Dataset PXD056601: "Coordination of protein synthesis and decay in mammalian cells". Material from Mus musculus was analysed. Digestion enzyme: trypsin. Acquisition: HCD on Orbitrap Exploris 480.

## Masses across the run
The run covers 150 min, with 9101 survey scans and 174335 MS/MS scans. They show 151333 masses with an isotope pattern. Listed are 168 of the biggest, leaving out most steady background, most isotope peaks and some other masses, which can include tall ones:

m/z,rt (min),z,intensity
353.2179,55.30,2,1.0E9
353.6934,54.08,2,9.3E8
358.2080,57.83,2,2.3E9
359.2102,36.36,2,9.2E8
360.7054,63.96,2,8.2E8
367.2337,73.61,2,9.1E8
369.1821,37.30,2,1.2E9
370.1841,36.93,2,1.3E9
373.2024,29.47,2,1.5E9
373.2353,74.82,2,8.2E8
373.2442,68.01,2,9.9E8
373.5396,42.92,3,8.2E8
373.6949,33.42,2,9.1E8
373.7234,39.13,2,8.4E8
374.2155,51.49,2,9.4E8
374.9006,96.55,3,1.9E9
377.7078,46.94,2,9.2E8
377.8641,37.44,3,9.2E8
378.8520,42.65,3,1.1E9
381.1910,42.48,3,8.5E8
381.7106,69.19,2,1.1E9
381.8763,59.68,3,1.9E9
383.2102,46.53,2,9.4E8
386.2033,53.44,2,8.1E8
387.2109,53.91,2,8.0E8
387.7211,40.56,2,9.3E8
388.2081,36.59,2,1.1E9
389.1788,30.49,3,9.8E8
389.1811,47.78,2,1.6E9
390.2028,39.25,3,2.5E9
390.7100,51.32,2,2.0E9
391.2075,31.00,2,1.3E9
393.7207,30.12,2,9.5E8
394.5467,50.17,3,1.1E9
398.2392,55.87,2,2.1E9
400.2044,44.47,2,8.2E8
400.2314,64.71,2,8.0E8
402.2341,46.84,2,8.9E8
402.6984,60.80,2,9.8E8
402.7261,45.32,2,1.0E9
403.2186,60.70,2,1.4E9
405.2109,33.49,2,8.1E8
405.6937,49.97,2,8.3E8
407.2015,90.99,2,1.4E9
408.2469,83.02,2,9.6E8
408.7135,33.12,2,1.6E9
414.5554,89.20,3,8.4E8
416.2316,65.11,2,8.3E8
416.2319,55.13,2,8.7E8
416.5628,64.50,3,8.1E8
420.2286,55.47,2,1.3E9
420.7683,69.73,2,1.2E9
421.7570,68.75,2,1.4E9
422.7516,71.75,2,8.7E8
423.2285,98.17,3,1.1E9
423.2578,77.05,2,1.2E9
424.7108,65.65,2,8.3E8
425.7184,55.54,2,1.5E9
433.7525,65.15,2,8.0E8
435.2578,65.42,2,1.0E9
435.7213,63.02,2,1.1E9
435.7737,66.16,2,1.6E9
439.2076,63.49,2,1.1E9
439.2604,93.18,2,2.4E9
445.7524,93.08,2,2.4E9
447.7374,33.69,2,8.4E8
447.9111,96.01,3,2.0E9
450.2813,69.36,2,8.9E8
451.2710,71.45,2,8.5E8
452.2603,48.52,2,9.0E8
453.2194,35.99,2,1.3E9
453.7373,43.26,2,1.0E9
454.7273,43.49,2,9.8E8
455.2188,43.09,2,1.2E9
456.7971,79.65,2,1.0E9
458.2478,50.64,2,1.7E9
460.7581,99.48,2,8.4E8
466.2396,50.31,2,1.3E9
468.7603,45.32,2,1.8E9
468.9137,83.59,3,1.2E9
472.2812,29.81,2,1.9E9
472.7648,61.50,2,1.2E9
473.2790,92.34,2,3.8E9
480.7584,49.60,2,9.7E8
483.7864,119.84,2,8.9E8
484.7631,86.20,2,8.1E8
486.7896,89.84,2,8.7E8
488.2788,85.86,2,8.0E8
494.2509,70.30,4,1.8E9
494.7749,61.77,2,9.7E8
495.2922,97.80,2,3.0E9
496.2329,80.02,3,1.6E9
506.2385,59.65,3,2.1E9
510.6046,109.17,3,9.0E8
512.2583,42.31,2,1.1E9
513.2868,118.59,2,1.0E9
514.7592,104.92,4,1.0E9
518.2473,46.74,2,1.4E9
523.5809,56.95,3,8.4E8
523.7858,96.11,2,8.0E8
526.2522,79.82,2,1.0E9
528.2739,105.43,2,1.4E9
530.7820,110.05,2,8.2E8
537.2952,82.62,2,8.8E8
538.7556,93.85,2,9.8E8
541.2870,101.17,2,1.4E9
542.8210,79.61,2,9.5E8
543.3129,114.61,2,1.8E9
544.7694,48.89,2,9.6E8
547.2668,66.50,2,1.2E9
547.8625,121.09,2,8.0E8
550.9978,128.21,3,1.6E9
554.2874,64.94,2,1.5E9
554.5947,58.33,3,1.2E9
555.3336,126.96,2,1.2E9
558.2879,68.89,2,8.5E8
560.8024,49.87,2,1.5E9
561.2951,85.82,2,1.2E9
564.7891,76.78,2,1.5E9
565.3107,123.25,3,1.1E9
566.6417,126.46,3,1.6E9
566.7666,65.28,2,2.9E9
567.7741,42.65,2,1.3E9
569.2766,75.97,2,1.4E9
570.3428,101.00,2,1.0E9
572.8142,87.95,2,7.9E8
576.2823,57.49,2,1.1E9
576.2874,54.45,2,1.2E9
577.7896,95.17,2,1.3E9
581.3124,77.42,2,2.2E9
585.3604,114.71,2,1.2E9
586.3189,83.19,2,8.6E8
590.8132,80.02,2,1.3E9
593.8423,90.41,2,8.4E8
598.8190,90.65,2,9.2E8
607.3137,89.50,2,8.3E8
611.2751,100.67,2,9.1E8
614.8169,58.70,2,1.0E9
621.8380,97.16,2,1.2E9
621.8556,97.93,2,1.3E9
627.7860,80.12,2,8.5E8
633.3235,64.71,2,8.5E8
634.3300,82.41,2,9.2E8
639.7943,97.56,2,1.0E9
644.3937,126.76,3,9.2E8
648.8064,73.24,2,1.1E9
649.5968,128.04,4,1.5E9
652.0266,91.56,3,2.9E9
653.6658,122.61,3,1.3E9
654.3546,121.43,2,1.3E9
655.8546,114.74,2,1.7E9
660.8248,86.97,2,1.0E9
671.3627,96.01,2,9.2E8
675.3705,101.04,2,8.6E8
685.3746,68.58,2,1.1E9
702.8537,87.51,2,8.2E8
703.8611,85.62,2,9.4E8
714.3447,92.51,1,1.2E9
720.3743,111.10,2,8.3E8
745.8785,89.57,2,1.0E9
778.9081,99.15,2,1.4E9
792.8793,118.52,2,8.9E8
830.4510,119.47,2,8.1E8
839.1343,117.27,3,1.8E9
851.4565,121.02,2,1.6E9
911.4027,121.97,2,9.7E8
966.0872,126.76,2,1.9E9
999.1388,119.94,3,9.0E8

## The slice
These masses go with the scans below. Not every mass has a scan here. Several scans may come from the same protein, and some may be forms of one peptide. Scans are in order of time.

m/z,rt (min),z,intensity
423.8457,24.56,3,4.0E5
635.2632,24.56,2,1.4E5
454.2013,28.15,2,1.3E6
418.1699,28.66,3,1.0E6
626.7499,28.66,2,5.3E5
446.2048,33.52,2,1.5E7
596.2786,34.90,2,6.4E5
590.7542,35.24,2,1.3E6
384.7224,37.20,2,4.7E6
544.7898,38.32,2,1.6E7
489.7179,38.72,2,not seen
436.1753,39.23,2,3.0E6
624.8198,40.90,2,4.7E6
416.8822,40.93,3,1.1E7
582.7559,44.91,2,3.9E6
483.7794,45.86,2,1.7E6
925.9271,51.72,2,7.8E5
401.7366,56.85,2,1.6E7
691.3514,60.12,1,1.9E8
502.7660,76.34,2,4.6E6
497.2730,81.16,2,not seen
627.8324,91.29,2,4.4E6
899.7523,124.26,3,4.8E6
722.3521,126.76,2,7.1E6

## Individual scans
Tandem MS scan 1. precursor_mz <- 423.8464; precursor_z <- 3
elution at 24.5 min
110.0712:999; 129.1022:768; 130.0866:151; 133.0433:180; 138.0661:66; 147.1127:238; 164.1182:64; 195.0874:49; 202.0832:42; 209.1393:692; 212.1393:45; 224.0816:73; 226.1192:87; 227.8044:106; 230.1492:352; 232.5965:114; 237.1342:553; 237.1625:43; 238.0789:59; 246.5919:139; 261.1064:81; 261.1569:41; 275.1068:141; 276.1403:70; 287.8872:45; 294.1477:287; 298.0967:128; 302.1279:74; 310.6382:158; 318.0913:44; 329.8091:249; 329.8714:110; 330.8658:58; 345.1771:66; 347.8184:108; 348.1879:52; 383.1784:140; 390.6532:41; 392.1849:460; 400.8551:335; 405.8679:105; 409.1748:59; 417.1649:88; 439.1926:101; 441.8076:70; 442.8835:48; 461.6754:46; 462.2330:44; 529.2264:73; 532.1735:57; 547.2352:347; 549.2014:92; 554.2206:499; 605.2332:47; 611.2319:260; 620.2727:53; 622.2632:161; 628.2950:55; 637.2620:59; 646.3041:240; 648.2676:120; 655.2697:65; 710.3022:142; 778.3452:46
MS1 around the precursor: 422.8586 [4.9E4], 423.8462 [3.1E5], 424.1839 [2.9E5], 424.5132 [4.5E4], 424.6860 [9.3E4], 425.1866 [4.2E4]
Explained peaks: imm. H = 110.0712; y1-18 = 129.1022; y1-17 = 130.0866; a1 = 133.0433; y1 = 147.1127; b4^2+ = 246.5919; y2 = 261.1569; b5^2+ = 275.1068; b2 = 298.0967; y3 = 348.1879; b8^2+ = 461.6754; y4 = 462.2330; b5 = 549.2014; y5-17 = 605.2332; a6 = 620.2727; y5 = 622.2632; b6 = 648.2676; y7 = 778.3452
Best match: C[Carbamidomethyl]HGHGVC[Carbamidomethyl]NSNK (99%)
Probably co-isolated: HVSDDM[Oxidation]K/2 at m/z 424.18, with b2 = 237.1342; y2 = 294.1477; y3 = 409.1748; b4 = 439.1926; b5 = 554.2206; y5 = 611.2319; y6 = 710.3022

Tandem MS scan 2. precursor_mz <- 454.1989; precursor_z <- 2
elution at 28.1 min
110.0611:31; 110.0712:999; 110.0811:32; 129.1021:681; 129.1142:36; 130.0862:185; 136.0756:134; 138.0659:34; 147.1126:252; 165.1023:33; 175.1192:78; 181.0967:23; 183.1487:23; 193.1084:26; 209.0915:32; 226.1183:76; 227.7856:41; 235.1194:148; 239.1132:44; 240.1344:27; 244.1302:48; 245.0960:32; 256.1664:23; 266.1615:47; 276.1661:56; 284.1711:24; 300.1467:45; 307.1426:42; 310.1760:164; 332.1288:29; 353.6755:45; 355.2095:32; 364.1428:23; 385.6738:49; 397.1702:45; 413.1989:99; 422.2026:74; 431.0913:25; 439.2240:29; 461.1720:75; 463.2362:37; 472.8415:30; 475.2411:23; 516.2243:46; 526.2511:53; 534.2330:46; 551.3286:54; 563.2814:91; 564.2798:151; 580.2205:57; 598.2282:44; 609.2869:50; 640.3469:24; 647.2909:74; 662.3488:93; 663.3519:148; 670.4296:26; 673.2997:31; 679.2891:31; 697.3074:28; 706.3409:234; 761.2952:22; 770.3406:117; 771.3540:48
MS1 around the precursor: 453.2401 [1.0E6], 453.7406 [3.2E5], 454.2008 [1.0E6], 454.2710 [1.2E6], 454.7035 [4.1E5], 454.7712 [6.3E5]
Explained peaks: imm. H = 110.0712; y1-18 = 129.1021; y1-17 = 130.0862; imm. Y = 136.0756; y1 = 147.1126; b2 = 235.1194; internal PM[Oxidation] = 245.0960; y2 = 310.1760; internal PM[Oxidation]S = 332.1288; y6-64^2+ = 353.6755; b3-18 = 364.1428; y6^2+ = 385.6738; precursor-64^2+ = 422.2026; y3 = 439.2240; internal PM[Oxidation]SE = 461.1720; y4 = 526.2511; b5-64 = 534.2330; b5-18 = 580.2205; b5 = 598.2282; y5-64 = 609.2869; y6-64 = 706.3409; b6 = 761.2952; y6 = 770.3406
Best match: HPM[Oxidation]SEYK (90%)

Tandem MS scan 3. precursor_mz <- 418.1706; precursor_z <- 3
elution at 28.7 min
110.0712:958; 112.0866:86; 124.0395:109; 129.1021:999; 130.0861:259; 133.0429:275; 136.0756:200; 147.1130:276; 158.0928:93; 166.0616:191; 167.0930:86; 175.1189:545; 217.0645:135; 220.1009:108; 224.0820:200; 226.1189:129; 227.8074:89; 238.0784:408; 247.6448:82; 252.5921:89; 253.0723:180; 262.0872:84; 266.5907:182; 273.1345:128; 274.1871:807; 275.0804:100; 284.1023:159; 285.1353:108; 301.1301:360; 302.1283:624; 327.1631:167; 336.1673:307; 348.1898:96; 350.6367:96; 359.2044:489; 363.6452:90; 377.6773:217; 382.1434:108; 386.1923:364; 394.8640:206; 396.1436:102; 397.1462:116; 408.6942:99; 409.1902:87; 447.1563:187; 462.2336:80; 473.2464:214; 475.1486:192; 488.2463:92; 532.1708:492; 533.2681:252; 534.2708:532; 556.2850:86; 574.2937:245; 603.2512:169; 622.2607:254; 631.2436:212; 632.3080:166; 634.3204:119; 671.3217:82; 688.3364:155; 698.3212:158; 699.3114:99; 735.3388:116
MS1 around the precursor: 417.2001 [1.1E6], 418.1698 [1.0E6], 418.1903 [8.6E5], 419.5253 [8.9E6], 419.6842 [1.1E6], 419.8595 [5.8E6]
Relative to scan 1, the neutral mass is about 17.03 Da lighter. The peaks in common include scan 1's y1, y3, y4 and y5. Shifted by that mass, divided by the ion's charge: scan 1's b4^2+ to 238.0784, b5 to 532.1708, b5^2+ to 266.5907, b6 to 631.2436.
Explained peaks: imm. H = 110.0712; y1-18 = 129.1021; y1-17 = 130.0861; imm. C(cam) = 133.0429; y1 = 147.1130; b4^2+ = 238.0784; a2 = 253.0723; b5^2+ = 266.5907; y3 = 348.1898; b7^2+ = 396.1436; a4 = 447.1563; y4 = 462.2336; b4 = 475.1486; b5 = 532.1708; a6 = 603.2512; y5 = 622.2607; b6 = 631.2436
Best match: C[Pyro-carbamidomethyl]HGHGVC[Carbamidomethyl]NSNK (70%); alternatively other (30%)

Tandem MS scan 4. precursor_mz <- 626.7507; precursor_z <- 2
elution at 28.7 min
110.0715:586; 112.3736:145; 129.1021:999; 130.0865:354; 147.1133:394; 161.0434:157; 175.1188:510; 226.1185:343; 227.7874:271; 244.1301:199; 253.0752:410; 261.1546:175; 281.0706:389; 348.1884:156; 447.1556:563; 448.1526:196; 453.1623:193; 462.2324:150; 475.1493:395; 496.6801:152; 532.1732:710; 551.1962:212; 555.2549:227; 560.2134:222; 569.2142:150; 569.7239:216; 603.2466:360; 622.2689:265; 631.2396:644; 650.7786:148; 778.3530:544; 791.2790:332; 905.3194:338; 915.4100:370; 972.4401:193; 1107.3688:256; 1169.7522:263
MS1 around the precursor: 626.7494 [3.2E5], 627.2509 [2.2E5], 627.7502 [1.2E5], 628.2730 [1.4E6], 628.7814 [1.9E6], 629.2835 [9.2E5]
Compared with scan 1, this peptide measures about 17.03 Da lighter. Recurring here: scan 1's y1, y2, y3, y4, y5 and y7. Moved by the same mass, divided by the ion's charge: that scan's b2 to 281.0706, b5 to 532.1732, b6 to 631.2396, b8^2+ to 453.1623.
Explained peaks: imm. H = 110.0715; y1-18 = 129.1021; y1-17 = 130.0865; y1 = 147.1133; y2-17 = 244.1301; a2 = 253.0752; y2 = 261.1546; b2 = 281.0706; y3 = 348.1884; a4 = 447.1556; b8^2+ = 453.1623; y4 = 462.2324; b4 = 475.1493; b9^2+ = 496.6801; b5 = 532.1732; y10^2+ = 555.2549; a6 = 603.2466; y5 = 622.2689; b6 = 631.2396; y7 = 778.3530; b7 = 791.2790; b8 = 905.3194; y8 = 915.4100; y9 = 972.4401
Best match: C[Pyro-carbamidomethyl]HGHGVC[Carbamidomethyl]NSNK (90%)

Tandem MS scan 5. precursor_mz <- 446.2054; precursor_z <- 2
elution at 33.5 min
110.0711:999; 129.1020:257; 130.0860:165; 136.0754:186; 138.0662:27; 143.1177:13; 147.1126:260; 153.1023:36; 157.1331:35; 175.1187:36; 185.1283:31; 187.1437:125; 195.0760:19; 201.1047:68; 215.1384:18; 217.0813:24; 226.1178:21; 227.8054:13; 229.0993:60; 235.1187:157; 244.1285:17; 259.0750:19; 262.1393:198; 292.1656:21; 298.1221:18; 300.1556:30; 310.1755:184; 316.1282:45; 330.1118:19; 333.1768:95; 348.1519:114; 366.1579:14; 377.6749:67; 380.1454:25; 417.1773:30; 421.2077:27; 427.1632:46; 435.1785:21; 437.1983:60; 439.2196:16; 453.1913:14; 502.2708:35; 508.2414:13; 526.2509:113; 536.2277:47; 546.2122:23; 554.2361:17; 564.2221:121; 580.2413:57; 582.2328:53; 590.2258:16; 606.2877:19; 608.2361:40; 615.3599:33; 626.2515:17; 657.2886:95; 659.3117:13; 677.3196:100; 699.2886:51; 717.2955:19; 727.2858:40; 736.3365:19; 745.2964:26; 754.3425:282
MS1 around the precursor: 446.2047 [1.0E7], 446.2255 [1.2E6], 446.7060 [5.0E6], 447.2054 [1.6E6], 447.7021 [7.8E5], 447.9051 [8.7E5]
Against scan 2, this peptide measures about 15.99 Da lighter. Shared peaks include scan 2's b2, y1, y2, y3 and y4. Moved by the same mass, divided by the ion's charge: scan 2's b5 to 582.2328, b6 to 745.2964, y6 to 754.3425, y6^2+ to 377.6749.
Explained peaks: imm. H = 110.0711; y1-18 = 129.1020; y1-17 = 130.0860; imm. Y = 136.0754; y1 = 147.1126; internal PM-28 = 201.1047; internal SE = 217.0813; internal PM = 229.0993; b2 = 235.1187; y2-18 = 292.1656; y2 = 310.1755; b3-18 = 348.1519; b3 = 366.1579; y6^2+ = 377.6749; internal SEY = 380.1454; y3-18 = 421.2077; b4-18 = 435.1785; precursor-18^2+ = 437.1983; y3 = 439.2196; b4 = 453.1913; y4-18 = 508.2414; y4 = 526.2509; a5 = 554.2361; b5-18 = 564.2221; b5 = 582.2328; internal PMSEY = 608.2361; y5 = 657.2886; b6-18 = 727.2858; y6-18 = 736.3365; b6 = 745.2964; y6 = 754.3425
Best match: HPMSEYK (99%)

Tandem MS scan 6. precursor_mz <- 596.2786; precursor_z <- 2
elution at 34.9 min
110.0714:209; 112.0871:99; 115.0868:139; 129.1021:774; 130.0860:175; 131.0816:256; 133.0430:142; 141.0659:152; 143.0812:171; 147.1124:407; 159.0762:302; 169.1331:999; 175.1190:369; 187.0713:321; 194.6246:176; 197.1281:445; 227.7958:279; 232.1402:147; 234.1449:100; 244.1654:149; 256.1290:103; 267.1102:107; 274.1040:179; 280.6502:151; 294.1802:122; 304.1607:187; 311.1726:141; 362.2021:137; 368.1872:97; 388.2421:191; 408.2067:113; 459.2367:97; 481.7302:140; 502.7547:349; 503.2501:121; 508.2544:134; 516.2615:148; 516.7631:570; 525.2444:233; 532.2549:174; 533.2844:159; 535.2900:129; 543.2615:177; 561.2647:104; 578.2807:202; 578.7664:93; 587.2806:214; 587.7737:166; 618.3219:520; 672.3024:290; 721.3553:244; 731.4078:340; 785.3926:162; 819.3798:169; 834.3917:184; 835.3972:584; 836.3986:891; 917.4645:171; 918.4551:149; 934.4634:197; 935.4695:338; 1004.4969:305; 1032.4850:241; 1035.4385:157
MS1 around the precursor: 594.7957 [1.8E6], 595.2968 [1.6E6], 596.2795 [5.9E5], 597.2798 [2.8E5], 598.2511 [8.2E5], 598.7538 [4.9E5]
Explained peaks: imm. R-17 = 112.0871; a2 = 115.0868; imm. C(cam) = 133.0430; b2 = 143.0812; y1 = 175.1190; y2 = 232.1402; y5^2+ = 280.6502; y3 = 388.2421; y8^2+ = 481.7302; y9^2+ = 525.2444; y5-17 = 543.2615; precursor-18^2+ = 587.2806; precursor-17^2+ = 587.7737; y6-17 = 672.3024; y7-17 = 785.3926
Best match: AASC[Carbamidomethyl]LEGDRGR (99%)

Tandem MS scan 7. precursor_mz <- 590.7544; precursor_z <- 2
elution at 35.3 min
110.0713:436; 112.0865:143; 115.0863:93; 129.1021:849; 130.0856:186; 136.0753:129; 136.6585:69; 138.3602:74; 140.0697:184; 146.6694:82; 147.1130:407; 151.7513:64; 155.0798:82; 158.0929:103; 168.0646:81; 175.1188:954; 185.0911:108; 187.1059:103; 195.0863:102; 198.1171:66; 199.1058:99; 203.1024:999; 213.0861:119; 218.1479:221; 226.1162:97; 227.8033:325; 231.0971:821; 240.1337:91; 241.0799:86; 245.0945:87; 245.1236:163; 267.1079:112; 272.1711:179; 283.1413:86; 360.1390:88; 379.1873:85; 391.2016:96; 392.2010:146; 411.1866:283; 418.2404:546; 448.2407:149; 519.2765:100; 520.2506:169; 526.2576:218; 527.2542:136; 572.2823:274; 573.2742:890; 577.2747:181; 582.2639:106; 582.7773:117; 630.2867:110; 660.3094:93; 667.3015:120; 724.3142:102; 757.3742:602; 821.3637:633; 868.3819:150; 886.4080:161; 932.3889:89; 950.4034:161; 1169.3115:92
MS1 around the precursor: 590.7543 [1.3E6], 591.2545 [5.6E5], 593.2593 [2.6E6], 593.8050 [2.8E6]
Explained peaks: y1-18 = 129.1021; y1-17 = 130.0856; y1 = 147.1130; a2 = 203.1024; b2-18 = 213.0861; y2 = 218.1479; b2 = 231.0971; b3 = 360.1390; y7-64^2+ = 379.1873; y7^2+ = 411.1866; y4 = 448.2407; y5 = 577.2747; y6 = 724.3142; y7 = 821.3637; y8-64 = 886.4080; y8-18 = 932.3889; y8 = 950.4034
Best match: TEEPM[Oxidation]ETEAK (99%)

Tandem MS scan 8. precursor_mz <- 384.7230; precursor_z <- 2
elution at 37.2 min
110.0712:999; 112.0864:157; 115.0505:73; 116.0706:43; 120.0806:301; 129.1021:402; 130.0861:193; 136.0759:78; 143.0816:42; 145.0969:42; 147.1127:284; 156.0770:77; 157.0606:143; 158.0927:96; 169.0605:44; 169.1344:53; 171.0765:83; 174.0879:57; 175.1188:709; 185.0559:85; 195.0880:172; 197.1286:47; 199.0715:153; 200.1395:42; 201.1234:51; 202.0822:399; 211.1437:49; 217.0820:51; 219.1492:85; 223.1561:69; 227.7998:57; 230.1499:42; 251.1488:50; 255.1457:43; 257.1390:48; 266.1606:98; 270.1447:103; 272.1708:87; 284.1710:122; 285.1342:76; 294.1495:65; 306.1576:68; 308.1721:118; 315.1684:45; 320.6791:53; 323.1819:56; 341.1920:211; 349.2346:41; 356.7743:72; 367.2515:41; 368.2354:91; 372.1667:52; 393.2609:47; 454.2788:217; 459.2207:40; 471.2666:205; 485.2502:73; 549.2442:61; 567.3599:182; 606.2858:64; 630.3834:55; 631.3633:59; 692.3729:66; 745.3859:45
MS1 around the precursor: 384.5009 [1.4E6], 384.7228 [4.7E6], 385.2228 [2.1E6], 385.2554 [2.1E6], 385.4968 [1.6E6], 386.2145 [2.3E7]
Explained peaks: imm. H = 110.0712; y1-18 = 129.1021; y1-17 = 130.0861; y1 = 147.1127; a2 = 174.0879; b2-17 = 185.0559; b2 = 202.0822; y2-18 = 266.1606; y2 = 284.1710; internal LGH = 308.1721; b3 = 315.1684; y3-18 = 323.1819; y3 = 341.1920; y4 = 454.2788; y5 = 567.3599
Best match: SNLLGHK (98%)

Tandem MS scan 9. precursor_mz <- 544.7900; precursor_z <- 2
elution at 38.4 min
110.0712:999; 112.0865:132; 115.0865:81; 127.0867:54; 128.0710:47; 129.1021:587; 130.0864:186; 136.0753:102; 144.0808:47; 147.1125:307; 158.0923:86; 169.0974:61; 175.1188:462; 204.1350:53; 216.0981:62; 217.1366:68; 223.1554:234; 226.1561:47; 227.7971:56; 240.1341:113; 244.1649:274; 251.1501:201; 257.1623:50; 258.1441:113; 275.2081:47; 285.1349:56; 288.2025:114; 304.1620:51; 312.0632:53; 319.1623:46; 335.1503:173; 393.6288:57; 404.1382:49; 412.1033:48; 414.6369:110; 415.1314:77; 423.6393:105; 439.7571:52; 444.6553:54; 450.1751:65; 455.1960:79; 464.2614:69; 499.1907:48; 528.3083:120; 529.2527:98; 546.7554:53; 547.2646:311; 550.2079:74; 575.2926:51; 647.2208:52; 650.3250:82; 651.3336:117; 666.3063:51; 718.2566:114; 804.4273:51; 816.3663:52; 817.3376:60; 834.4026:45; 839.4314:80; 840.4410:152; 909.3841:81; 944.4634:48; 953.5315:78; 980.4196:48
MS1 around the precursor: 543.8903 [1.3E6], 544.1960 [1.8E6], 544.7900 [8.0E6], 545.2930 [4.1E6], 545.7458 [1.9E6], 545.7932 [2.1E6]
Explained peaks: none
Best match: no reliable match

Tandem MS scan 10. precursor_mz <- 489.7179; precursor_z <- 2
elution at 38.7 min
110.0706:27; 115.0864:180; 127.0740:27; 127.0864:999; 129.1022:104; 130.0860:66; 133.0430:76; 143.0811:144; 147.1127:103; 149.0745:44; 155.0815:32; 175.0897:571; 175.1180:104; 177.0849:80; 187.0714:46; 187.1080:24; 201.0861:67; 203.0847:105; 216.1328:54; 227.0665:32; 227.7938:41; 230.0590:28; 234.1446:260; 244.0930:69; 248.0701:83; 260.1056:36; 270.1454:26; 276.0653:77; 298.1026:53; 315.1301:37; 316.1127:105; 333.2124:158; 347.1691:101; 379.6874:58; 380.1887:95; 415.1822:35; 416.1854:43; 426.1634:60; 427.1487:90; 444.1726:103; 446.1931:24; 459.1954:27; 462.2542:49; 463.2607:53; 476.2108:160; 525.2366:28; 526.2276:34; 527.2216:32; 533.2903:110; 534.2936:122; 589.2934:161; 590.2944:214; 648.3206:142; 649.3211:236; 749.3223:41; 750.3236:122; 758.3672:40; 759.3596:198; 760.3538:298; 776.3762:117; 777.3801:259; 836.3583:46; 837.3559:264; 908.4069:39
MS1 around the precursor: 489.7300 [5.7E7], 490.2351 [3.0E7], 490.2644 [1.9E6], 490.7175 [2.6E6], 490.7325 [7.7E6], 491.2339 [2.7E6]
Explained peaks: a2 = 115.0864; imm. C(cam) = 133.0430; b2 = 143.0811; y1 = 175.1180; y3 = 347.1691; y4 = 476.2108; y5 = 589.2934; y6 = 749.3223; y7 = 836.3583
Best match: AASC[Carbamidomethyl]LEGDR (90%)
Probably co-isolated: AMQDAEVSK/2 at m/z 489.73, with y1 = 147.1127; b2 = 203.0847; y2 = 234.1446; y3 = 333.2124; y4 = 462.2542; y5 = 533.2903; y6 = 648.3206; y7 = 776.3762

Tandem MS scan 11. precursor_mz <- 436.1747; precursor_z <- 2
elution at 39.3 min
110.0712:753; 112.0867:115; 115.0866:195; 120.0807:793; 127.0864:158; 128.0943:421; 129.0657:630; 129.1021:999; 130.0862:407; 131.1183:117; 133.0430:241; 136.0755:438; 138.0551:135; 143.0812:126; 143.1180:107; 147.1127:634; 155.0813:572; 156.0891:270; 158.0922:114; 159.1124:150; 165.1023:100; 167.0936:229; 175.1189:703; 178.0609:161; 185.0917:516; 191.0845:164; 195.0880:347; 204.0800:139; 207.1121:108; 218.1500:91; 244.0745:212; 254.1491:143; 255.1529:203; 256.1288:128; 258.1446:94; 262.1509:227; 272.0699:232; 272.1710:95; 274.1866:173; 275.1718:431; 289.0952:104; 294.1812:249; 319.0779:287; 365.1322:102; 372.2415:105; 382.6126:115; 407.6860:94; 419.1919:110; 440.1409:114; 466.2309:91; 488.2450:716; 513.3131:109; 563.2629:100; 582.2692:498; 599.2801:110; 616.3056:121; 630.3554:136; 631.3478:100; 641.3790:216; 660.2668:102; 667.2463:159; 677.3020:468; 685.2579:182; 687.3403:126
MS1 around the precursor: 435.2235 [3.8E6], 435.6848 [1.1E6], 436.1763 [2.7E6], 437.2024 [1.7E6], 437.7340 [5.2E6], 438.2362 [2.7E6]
Explained peaks: imm. F = 120.0807; y1-18 = 129.1021; y1-17 = 130.0862; imm. C(cam) = 133.0430; y1 = 147.1127; y2 = 218.1500; y3-17 = 258.1446; b2-18 = 272.0699; y3 = 275.1718; y5 = 582.2692
Best match: EC[Carbamidomethyl]FC[Carbamidomethyl]GAK (90%)

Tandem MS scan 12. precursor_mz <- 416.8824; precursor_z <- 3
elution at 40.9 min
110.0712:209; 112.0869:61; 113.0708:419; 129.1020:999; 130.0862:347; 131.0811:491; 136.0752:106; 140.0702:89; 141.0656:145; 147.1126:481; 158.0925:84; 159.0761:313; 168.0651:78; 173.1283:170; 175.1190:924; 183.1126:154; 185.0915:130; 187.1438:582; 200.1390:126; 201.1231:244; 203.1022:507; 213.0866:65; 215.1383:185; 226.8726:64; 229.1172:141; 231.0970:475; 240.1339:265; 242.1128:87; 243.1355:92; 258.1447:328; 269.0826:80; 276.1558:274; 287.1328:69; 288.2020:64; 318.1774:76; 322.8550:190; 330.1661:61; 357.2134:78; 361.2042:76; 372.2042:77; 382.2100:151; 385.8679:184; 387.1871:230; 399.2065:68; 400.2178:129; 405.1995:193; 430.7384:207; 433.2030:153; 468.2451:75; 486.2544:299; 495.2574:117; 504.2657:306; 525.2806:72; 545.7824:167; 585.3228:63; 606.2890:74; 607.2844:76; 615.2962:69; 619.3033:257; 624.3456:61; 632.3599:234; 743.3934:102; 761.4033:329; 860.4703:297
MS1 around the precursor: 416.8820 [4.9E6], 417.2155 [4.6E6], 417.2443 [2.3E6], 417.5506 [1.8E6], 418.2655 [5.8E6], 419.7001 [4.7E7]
Explained peaks: y1-18 = 129.1020; y1-17 = 130.0862; a2 = 131.0811; b2-18 = 141.0656; y1 = 147.1126; b2 = 159.0761; internal EV-28 = 201.1231; y3^2+ = 203.1022; internal TE-18 = 213.0866; internal EV = 229.1172; internal TE = 231.0970; b3-18 = 242.1128; y2-18 = 258.1447; y2 = 276.1558; internal TEV = 330.1661; internal VEK = 357.2134; y3-18 = 387.1871; y3 = 405.1995; y7^2+ = 430.7384; y4-18 = 486.2544; y8^2+ = 495.2574; y4 = 504.2657; y9^2+ = 545.7824; y5 = 632.3599; y6-18 = 743.3934; y6 = 761.4033; y7 = 860.4703
Best match: GTTEVEKVEEK (99%)

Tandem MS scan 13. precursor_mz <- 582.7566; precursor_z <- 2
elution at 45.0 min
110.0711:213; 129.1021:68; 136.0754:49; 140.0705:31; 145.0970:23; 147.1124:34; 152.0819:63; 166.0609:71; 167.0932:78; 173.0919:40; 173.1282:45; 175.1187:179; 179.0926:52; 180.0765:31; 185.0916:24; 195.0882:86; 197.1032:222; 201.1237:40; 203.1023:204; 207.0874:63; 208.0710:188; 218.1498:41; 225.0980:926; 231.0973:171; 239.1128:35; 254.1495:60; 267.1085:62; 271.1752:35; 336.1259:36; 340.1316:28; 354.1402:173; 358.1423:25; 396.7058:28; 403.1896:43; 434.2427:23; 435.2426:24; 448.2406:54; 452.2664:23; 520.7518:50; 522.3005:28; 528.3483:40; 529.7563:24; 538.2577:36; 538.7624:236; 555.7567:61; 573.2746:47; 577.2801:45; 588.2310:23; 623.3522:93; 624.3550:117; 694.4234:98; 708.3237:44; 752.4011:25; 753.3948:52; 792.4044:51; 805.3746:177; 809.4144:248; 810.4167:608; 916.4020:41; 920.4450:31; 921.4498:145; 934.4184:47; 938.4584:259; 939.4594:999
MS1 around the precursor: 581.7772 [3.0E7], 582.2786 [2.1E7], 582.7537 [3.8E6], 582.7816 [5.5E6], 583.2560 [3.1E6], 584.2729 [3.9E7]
Relative to scan 7, this peptide measures about 16.00 Da lighter. Shared peaks include that scan's b2, y1, y2, y4 and y5. Moved by the same mass, divided by the ion's charge: that scan's y6 to 708.3237, y7 to 805.3746, y7^2+ to 403.1896, y8 to 934.4184.
Explained peaks: y1-18 = 129.1021; y1 = 147.1124; y2-17 = 201.1237; a2 = 203.1023; y2 = 218.1498; b2 = 231.0973; y7^2+ = 403.1896; y4 = 448.2406; y5 = 577.2801; b5 = 588.2310; y6 = 708.3237; y7 = 805.3746; y8-18 = 916.4020; y8 = 934.4184
Best match: TEEPMETEAK (90%)
Probably co-isolated: SHEGETAYIR/2 at m/z 581.78, with y1 = 175.1187; b2 = 225.0980; b3 = 354.1402; y4 = 522.3005; y5 = 623.3522; y7 = 809.4144; y8 = 938.4584

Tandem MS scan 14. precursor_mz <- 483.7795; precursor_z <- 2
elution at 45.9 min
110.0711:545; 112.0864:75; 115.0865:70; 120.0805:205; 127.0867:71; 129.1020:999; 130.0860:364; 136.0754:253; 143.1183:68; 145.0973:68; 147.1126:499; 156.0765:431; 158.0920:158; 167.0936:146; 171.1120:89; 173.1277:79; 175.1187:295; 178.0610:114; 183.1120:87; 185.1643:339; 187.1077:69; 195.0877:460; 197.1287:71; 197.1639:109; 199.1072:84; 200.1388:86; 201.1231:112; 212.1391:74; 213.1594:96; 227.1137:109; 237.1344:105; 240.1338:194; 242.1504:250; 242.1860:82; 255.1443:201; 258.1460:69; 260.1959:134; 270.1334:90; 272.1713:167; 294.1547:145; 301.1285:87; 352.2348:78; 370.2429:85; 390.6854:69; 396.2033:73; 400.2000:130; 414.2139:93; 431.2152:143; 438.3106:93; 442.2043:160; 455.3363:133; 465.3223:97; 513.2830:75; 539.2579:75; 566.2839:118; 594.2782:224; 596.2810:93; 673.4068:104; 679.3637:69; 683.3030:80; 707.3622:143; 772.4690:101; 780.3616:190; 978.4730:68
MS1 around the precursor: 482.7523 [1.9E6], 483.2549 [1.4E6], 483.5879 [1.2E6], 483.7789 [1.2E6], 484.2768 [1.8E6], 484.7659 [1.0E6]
Explained peaks: imm. H = 110.0711; y1-18 = 129.1020; y1-17 = 130.0860; imm. Y = 136.0754; y1 = 147.1126; a2 = 167.0936; b2 = 195.0877; y2-18 = 242.1860; y2 = 260.1959; b3 = 294.1547; internal VHY = 400.2000; internal HYL = 414.2139; b4 = 431.2152; internal VHYL = 513.2830; a5 = 566.2839; b5 = 594.2782; y5 = 673.4068; a6 = 679.3637; b6 = 707.3622; y6 = 772.4690
Best match: GHVHYLIK (99%)

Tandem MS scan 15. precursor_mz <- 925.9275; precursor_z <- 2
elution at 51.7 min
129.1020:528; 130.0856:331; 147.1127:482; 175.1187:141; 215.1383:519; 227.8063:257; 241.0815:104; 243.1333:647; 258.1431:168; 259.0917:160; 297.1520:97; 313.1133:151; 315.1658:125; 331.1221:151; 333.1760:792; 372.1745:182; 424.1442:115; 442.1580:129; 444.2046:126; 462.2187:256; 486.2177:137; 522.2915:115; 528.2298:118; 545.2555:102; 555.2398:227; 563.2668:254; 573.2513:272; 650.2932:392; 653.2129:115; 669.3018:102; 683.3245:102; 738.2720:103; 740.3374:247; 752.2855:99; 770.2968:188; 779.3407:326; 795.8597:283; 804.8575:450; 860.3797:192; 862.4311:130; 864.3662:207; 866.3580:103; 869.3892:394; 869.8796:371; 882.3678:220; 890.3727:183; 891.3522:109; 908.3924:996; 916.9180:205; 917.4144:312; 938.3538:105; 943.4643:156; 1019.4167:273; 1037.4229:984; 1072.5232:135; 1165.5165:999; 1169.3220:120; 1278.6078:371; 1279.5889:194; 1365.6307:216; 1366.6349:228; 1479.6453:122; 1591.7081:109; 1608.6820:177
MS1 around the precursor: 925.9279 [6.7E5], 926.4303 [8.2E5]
Explained peaks: y1-18 = 129.1020; y1-17 = 130.0856; y1 = 147.1127; a2 = 215.1383; internal EE-18 = 241.0815; b2 = 243.1333; y2-18 = 258.1431; internal EE = 259.0917; internal ENS-18 = 313.1133; y3-18 = 315.1658; internal ENS = 331.1221; y3 = 333.1760; b3 = 372.1745; y4-18 = 444.2046; y4 = 462.2187; b4 = 486.2177; y5-18 = 545.2555; b5-18 = 555.2398; y5 = 563.2668; b5 = 573.2513; y6 = 650.2932; b6-17 = 669.3018; y12^2+ = 683.3245; y13^2+ = 740.3374; y7 = 779.3407; y14-18^2+ = 795.8597; y14^2+ = 804.8575; y15-18^2+ = 860.3797; y15^2+ = 869.3892; y8-18 = 890.3727; y8-17 = 891.3522; y8 = 908.3924; precursor-18^2+ = 916.9180; precursor-17^2+ = 917.4144; b8 = 943.4643; y9-18 = 1019.4167; y9 = 1037.4229; b9 = 1072.5232; y10 = 1165.5165; y11 = 1278.6078; y12 = 1365.6307; y12 M+1 = 1366.6349; y14-17 = 1591.7081
Best match: IEENSLKEEESTEGEK (99%)

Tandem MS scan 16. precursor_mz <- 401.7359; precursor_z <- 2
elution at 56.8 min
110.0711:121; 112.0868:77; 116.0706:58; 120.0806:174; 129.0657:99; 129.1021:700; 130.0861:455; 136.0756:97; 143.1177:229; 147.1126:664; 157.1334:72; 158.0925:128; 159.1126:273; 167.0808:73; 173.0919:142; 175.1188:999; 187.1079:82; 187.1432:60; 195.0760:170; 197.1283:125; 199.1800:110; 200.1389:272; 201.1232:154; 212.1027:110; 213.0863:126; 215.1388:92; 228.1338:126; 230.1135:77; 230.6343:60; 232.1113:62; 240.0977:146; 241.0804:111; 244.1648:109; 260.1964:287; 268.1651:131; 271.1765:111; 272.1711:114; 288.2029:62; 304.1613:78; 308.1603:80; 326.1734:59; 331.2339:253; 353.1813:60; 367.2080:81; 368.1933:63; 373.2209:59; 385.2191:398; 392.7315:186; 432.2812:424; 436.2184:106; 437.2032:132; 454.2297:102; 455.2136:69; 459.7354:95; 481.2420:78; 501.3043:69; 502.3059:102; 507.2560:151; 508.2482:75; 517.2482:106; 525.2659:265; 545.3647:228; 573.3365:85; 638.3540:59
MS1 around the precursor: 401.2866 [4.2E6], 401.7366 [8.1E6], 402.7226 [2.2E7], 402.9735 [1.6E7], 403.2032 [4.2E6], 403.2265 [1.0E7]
Explained peaks: y1-18 = 129.1021; y1-17 = 130.0861; y1 = 147.1126; a2 = 230.1135; b2-18 = 240.0977; b2-17 = 241.0804; y2 = 260.1964; y3 = 331.2339; b3-18 = 353.1813; precursor-18^2+ = 392.7315; y4 = 432.2812; b4-18 = 454.2297; b4-17 = 455.2136; b5-18 = 525.2659; y5 = 545.3647; b6-18 = 638.3540
Best match: QELTALK (99%)

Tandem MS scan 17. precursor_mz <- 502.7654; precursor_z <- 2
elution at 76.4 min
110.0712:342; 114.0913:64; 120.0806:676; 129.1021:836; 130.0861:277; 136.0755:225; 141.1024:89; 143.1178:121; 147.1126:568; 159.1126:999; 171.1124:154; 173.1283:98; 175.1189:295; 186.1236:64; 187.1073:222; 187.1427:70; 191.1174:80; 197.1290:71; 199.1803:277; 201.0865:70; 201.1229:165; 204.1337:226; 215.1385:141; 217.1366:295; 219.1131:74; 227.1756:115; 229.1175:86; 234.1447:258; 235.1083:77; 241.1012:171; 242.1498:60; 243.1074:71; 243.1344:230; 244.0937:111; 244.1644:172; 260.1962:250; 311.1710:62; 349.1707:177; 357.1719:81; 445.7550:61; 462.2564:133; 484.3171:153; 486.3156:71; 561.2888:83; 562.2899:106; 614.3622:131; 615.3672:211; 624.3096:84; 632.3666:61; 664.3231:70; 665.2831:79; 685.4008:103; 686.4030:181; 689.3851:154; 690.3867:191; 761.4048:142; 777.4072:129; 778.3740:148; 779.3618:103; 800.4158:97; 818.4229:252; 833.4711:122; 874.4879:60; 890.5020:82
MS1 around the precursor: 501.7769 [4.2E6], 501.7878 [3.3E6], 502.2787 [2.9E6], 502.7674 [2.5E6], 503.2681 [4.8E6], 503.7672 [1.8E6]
Explained peaks: y1-18 = 129.1021; y1-17 = 130.0861; y1 = 147.1126; a2 = 159.1126; b2 = 187.1073; y2 = 234.1447; y3 = 349.1707; y4 = 462.2564; y6 = 689.3851; y7-18 = 800.4158; y7 = 818.4229
Best match: SVENLLDSK (99%)

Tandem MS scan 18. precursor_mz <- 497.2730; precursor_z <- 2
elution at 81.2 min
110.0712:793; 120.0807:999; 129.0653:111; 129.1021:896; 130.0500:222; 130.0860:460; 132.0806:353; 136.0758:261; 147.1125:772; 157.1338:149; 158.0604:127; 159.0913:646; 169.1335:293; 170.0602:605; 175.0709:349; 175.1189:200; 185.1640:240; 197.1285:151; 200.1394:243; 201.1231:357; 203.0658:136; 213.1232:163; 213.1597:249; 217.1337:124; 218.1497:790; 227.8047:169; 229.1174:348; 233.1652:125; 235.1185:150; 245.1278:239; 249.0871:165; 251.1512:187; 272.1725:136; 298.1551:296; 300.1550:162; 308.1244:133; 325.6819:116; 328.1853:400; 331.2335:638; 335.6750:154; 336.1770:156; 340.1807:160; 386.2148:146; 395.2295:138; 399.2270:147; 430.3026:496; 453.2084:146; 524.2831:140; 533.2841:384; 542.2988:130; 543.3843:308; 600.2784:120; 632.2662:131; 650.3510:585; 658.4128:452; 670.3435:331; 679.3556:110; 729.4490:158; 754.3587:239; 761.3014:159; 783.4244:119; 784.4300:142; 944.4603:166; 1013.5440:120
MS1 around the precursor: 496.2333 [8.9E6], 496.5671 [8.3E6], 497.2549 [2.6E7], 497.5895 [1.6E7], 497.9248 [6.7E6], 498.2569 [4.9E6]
Explained peaks: imm. F = 120.0807; y1-18 = 129.1021; y1-17 = 130.0860; imm. Y = 136.0758; y1 = 147.1125; y2-18 = 200.1394; y2-17 = 201.1231; a2 = 217.1337; y2 = 218.1497; b2 = 245.1278; y6^2+ = 325.6819; internal PVPT = 395.2295; b5-18 = 524.2831; b5 = 542.2988; y6 = 650.3510
Best match: FPVPTYAAK (99%)
Probably co-isolated: DSNNLC[Carbamidomethyl]LHFNPR/3 at m/z 496.23, with y1 = 175.1189; b2 = 203.0658; y2 = 272.1725; y3 = 386.2148; y4 = 533.2841; y5 = 670.3435; y6 = 783.4244

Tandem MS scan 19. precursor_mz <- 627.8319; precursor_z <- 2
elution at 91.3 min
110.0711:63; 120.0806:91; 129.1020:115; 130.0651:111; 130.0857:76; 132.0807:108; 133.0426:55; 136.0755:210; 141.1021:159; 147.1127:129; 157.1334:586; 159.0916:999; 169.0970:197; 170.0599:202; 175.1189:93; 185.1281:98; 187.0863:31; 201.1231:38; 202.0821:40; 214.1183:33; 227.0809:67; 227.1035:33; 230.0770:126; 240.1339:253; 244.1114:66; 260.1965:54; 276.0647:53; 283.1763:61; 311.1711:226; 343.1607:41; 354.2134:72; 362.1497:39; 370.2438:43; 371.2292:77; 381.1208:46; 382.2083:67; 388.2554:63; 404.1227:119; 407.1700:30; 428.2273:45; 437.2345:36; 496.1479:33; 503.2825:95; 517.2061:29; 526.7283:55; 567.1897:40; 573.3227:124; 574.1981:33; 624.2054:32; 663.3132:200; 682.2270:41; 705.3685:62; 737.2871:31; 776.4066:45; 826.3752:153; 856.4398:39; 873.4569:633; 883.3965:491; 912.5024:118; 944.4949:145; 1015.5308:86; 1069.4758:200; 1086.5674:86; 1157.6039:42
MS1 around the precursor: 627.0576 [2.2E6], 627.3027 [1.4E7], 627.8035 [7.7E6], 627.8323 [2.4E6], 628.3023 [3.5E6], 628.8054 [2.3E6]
Explained peaks: imm. F = 120.0806; a2 = 141.1021; b2 = 169.0970; y1 = 175.1189; internal AAA = 214.1183; b3 = 240.1339; a4 = 283.1763; b4 = 311.1711; a5 = 354.2134; b5 = 382.2083; y9-18^2+ = 428.2273; y9^2+ = 437.2345; y7 = 705.3685; y8 = 776.4066; y9 = 873.4569; y10 = 944.4949; y11 = 1015.5308; y12 = 1086.5674; y13 = 1157.6039
Best match: PAAAAPAGPASFAR (99%)

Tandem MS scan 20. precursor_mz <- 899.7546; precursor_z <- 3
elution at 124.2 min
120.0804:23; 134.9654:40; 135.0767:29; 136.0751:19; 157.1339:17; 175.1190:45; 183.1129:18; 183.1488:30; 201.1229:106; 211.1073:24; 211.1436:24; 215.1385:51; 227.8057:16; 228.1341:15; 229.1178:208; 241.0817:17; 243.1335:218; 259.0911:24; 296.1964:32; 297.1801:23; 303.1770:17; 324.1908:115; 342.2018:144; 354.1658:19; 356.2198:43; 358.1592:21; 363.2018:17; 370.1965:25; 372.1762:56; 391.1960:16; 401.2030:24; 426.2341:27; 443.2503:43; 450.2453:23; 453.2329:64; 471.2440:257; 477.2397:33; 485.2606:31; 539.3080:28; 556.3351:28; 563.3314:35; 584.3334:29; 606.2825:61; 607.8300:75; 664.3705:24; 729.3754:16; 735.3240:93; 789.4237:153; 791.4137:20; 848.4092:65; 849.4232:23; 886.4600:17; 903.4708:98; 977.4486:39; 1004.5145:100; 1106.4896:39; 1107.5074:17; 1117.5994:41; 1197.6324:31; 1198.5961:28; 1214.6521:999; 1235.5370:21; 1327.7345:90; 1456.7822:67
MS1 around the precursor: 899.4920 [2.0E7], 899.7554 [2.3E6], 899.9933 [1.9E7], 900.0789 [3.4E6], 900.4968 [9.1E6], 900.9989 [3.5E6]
Explained peaks: imm. Y = 136.0751; a2 = 157.1339; y1 = 175.1190; y3 = 363.2018; b4 = 401.2030; y4 = 477.2397; y5 = 606.2825; y6 = 735.3240; y7 = 848.4092; b8-18 = 886.4600; y8 = 977.4486; y9 = 1106.4896; y10 = 1235.5370
Best match: ALDTLYNIISNDEEEELEENSTR (90%)

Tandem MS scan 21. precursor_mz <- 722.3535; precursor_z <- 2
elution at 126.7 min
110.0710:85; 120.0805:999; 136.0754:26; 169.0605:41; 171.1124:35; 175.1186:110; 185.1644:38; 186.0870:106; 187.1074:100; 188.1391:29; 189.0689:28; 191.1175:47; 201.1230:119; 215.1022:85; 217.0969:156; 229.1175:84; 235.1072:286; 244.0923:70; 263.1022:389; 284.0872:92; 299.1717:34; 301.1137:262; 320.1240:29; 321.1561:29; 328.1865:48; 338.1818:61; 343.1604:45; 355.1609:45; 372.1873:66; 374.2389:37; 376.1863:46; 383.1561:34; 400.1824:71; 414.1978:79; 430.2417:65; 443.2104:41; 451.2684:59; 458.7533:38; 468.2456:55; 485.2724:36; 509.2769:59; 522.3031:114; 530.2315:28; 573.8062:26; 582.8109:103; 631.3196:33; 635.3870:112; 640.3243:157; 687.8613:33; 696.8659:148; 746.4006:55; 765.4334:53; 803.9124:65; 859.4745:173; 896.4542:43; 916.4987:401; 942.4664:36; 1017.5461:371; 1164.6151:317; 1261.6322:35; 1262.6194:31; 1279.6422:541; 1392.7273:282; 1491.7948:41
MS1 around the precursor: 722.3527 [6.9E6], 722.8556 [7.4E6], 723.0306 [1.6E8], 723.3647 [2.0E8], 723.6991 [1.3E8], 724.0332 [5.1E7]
Explained peaks: imm. F = 120.0805; b2 = 189.0689; y3 = 374.2389; y6 = 765.4334
Best match: MGFDEVFMINLK (90%)
Probably co-isolated: FDLGQDVIDFTGHSLALYR/3 at m/z 723.03, with y1 = 175.1186; b2 = 263.1022; y2 = 338.1818; b3 = 376.1863; y3 = 451.2684; y4 = 522.3031; y5 = 635.3870; y7 = 859.4745; y8 = 916.4987; y9 = 1017.5461; y10 = 1164.6151; y11 = 1279.6422; y12 = 1392.7273; y13 = 1491.7948

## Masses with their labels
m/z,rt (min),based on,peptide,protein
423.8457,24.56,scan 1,C[Carbamidomethyl]HGHGVC[Carbamidomethyl]NSNK,Adam9
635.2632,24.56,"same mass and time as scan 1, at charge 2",C[Carbamidomethyl]HGHGVC[Carbamidomethyl]NSNK,Adam9
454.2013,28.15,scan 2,HPM[Oxidation]SEYK,Colgalt1
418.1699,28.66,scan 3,C[Pyro-carbamidomethyl]HGHGVC[Carbamidomethyl]NSNK (uncertain),"Adam9, if the peptide is right"
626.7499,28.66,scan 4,C[Pyro-carbamidomethyl]HGHGVC[Carbamidomethyl]NSNK,Adam9
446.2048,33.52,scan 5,HPMSEYK,Colgalt1
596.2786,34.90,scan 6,AASC[Carbamidomethyl]LEGDRGR,Pgls
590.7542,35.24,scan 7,TEEPM[Oxidation]ETEAK,Chd4
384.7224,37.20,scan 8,SNLLGHK,Usp8
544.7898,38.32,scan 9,unassigned,-
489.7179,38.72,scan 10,AASC[Carbamidomethyl]LEGDR,Pgls
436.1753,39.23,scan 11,EC[Carbamidomethyl]FC[Carbamidomethyl]GAK,Adam9
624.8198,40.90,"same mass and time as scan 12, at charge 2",GTTEVEKVEEK,Chd4
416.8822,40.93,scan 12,GTTEVEKVEEK,Chd4
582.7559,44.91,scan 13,TEEPMETEAK,Chd4
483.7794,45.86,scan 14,GHVHYLIK,Chd4
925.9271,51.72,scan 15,IEENSLKEEESTEGEK,Chd4
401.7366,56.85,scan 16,QELTALK,Uso1
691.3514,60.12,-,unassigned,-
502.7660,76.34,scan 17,SVENLLDSK,Usp8
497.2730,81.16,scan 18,FPVPTYAAK,Adam9
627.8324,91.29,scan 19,PAAAAPAGPASFAR,Pgls
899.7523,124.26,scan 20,ALDTLYNIISNDEEEELEENSTR,Uso1
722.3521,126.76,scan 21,MGFDEVFMINLK,Colgalt1

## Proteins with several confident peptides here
- Scans 1, 4, 11 and 18: 3 peptides of Disintegrin and metalloproteinase domain-containing protein 9 (Adam9, Q61072). These scans cover residues 362-368, 650-660 and 799-807 of its 845 residues. Scan 3 may belong here too.
- Scans 2, 5 and 21: 2 peptides of Procollagen galactosyltransferase 1 (Colgalt1, Q8K297). These scans cover residues 333-344 and 527-533 of its 617 residues.
- Scans 6, 10 and 19: 3 peptides of 6-phosphogluconolactonase (Pgls, Q9CQ60). These scans cover residues 30-40 and 59-72 of its 257 residues.
- Scans 7, 12, 13, 14 and 15: 4 peptides of Chromodomain-helicase-DNA-binding protein 4 (Chd4, Q6PDQ2). These scans cover residues 629-636, 1559-1574 and 1630-1650 of its 1915 residues.
- Scans 8 and 17: 2 peptides of Ubiquitin carboxyl-terminal hydrolase 8 (Usp8, Q80U87). These scans cover residues 153-161 and 779-785 of its 1080 residues.
- Scans 16 and 20: 2 peptides of General vesicular transport factor p115 (Uso1, Q9Z1Z0). These scans cover residues 82-104 and 792-798 of its 959 residues.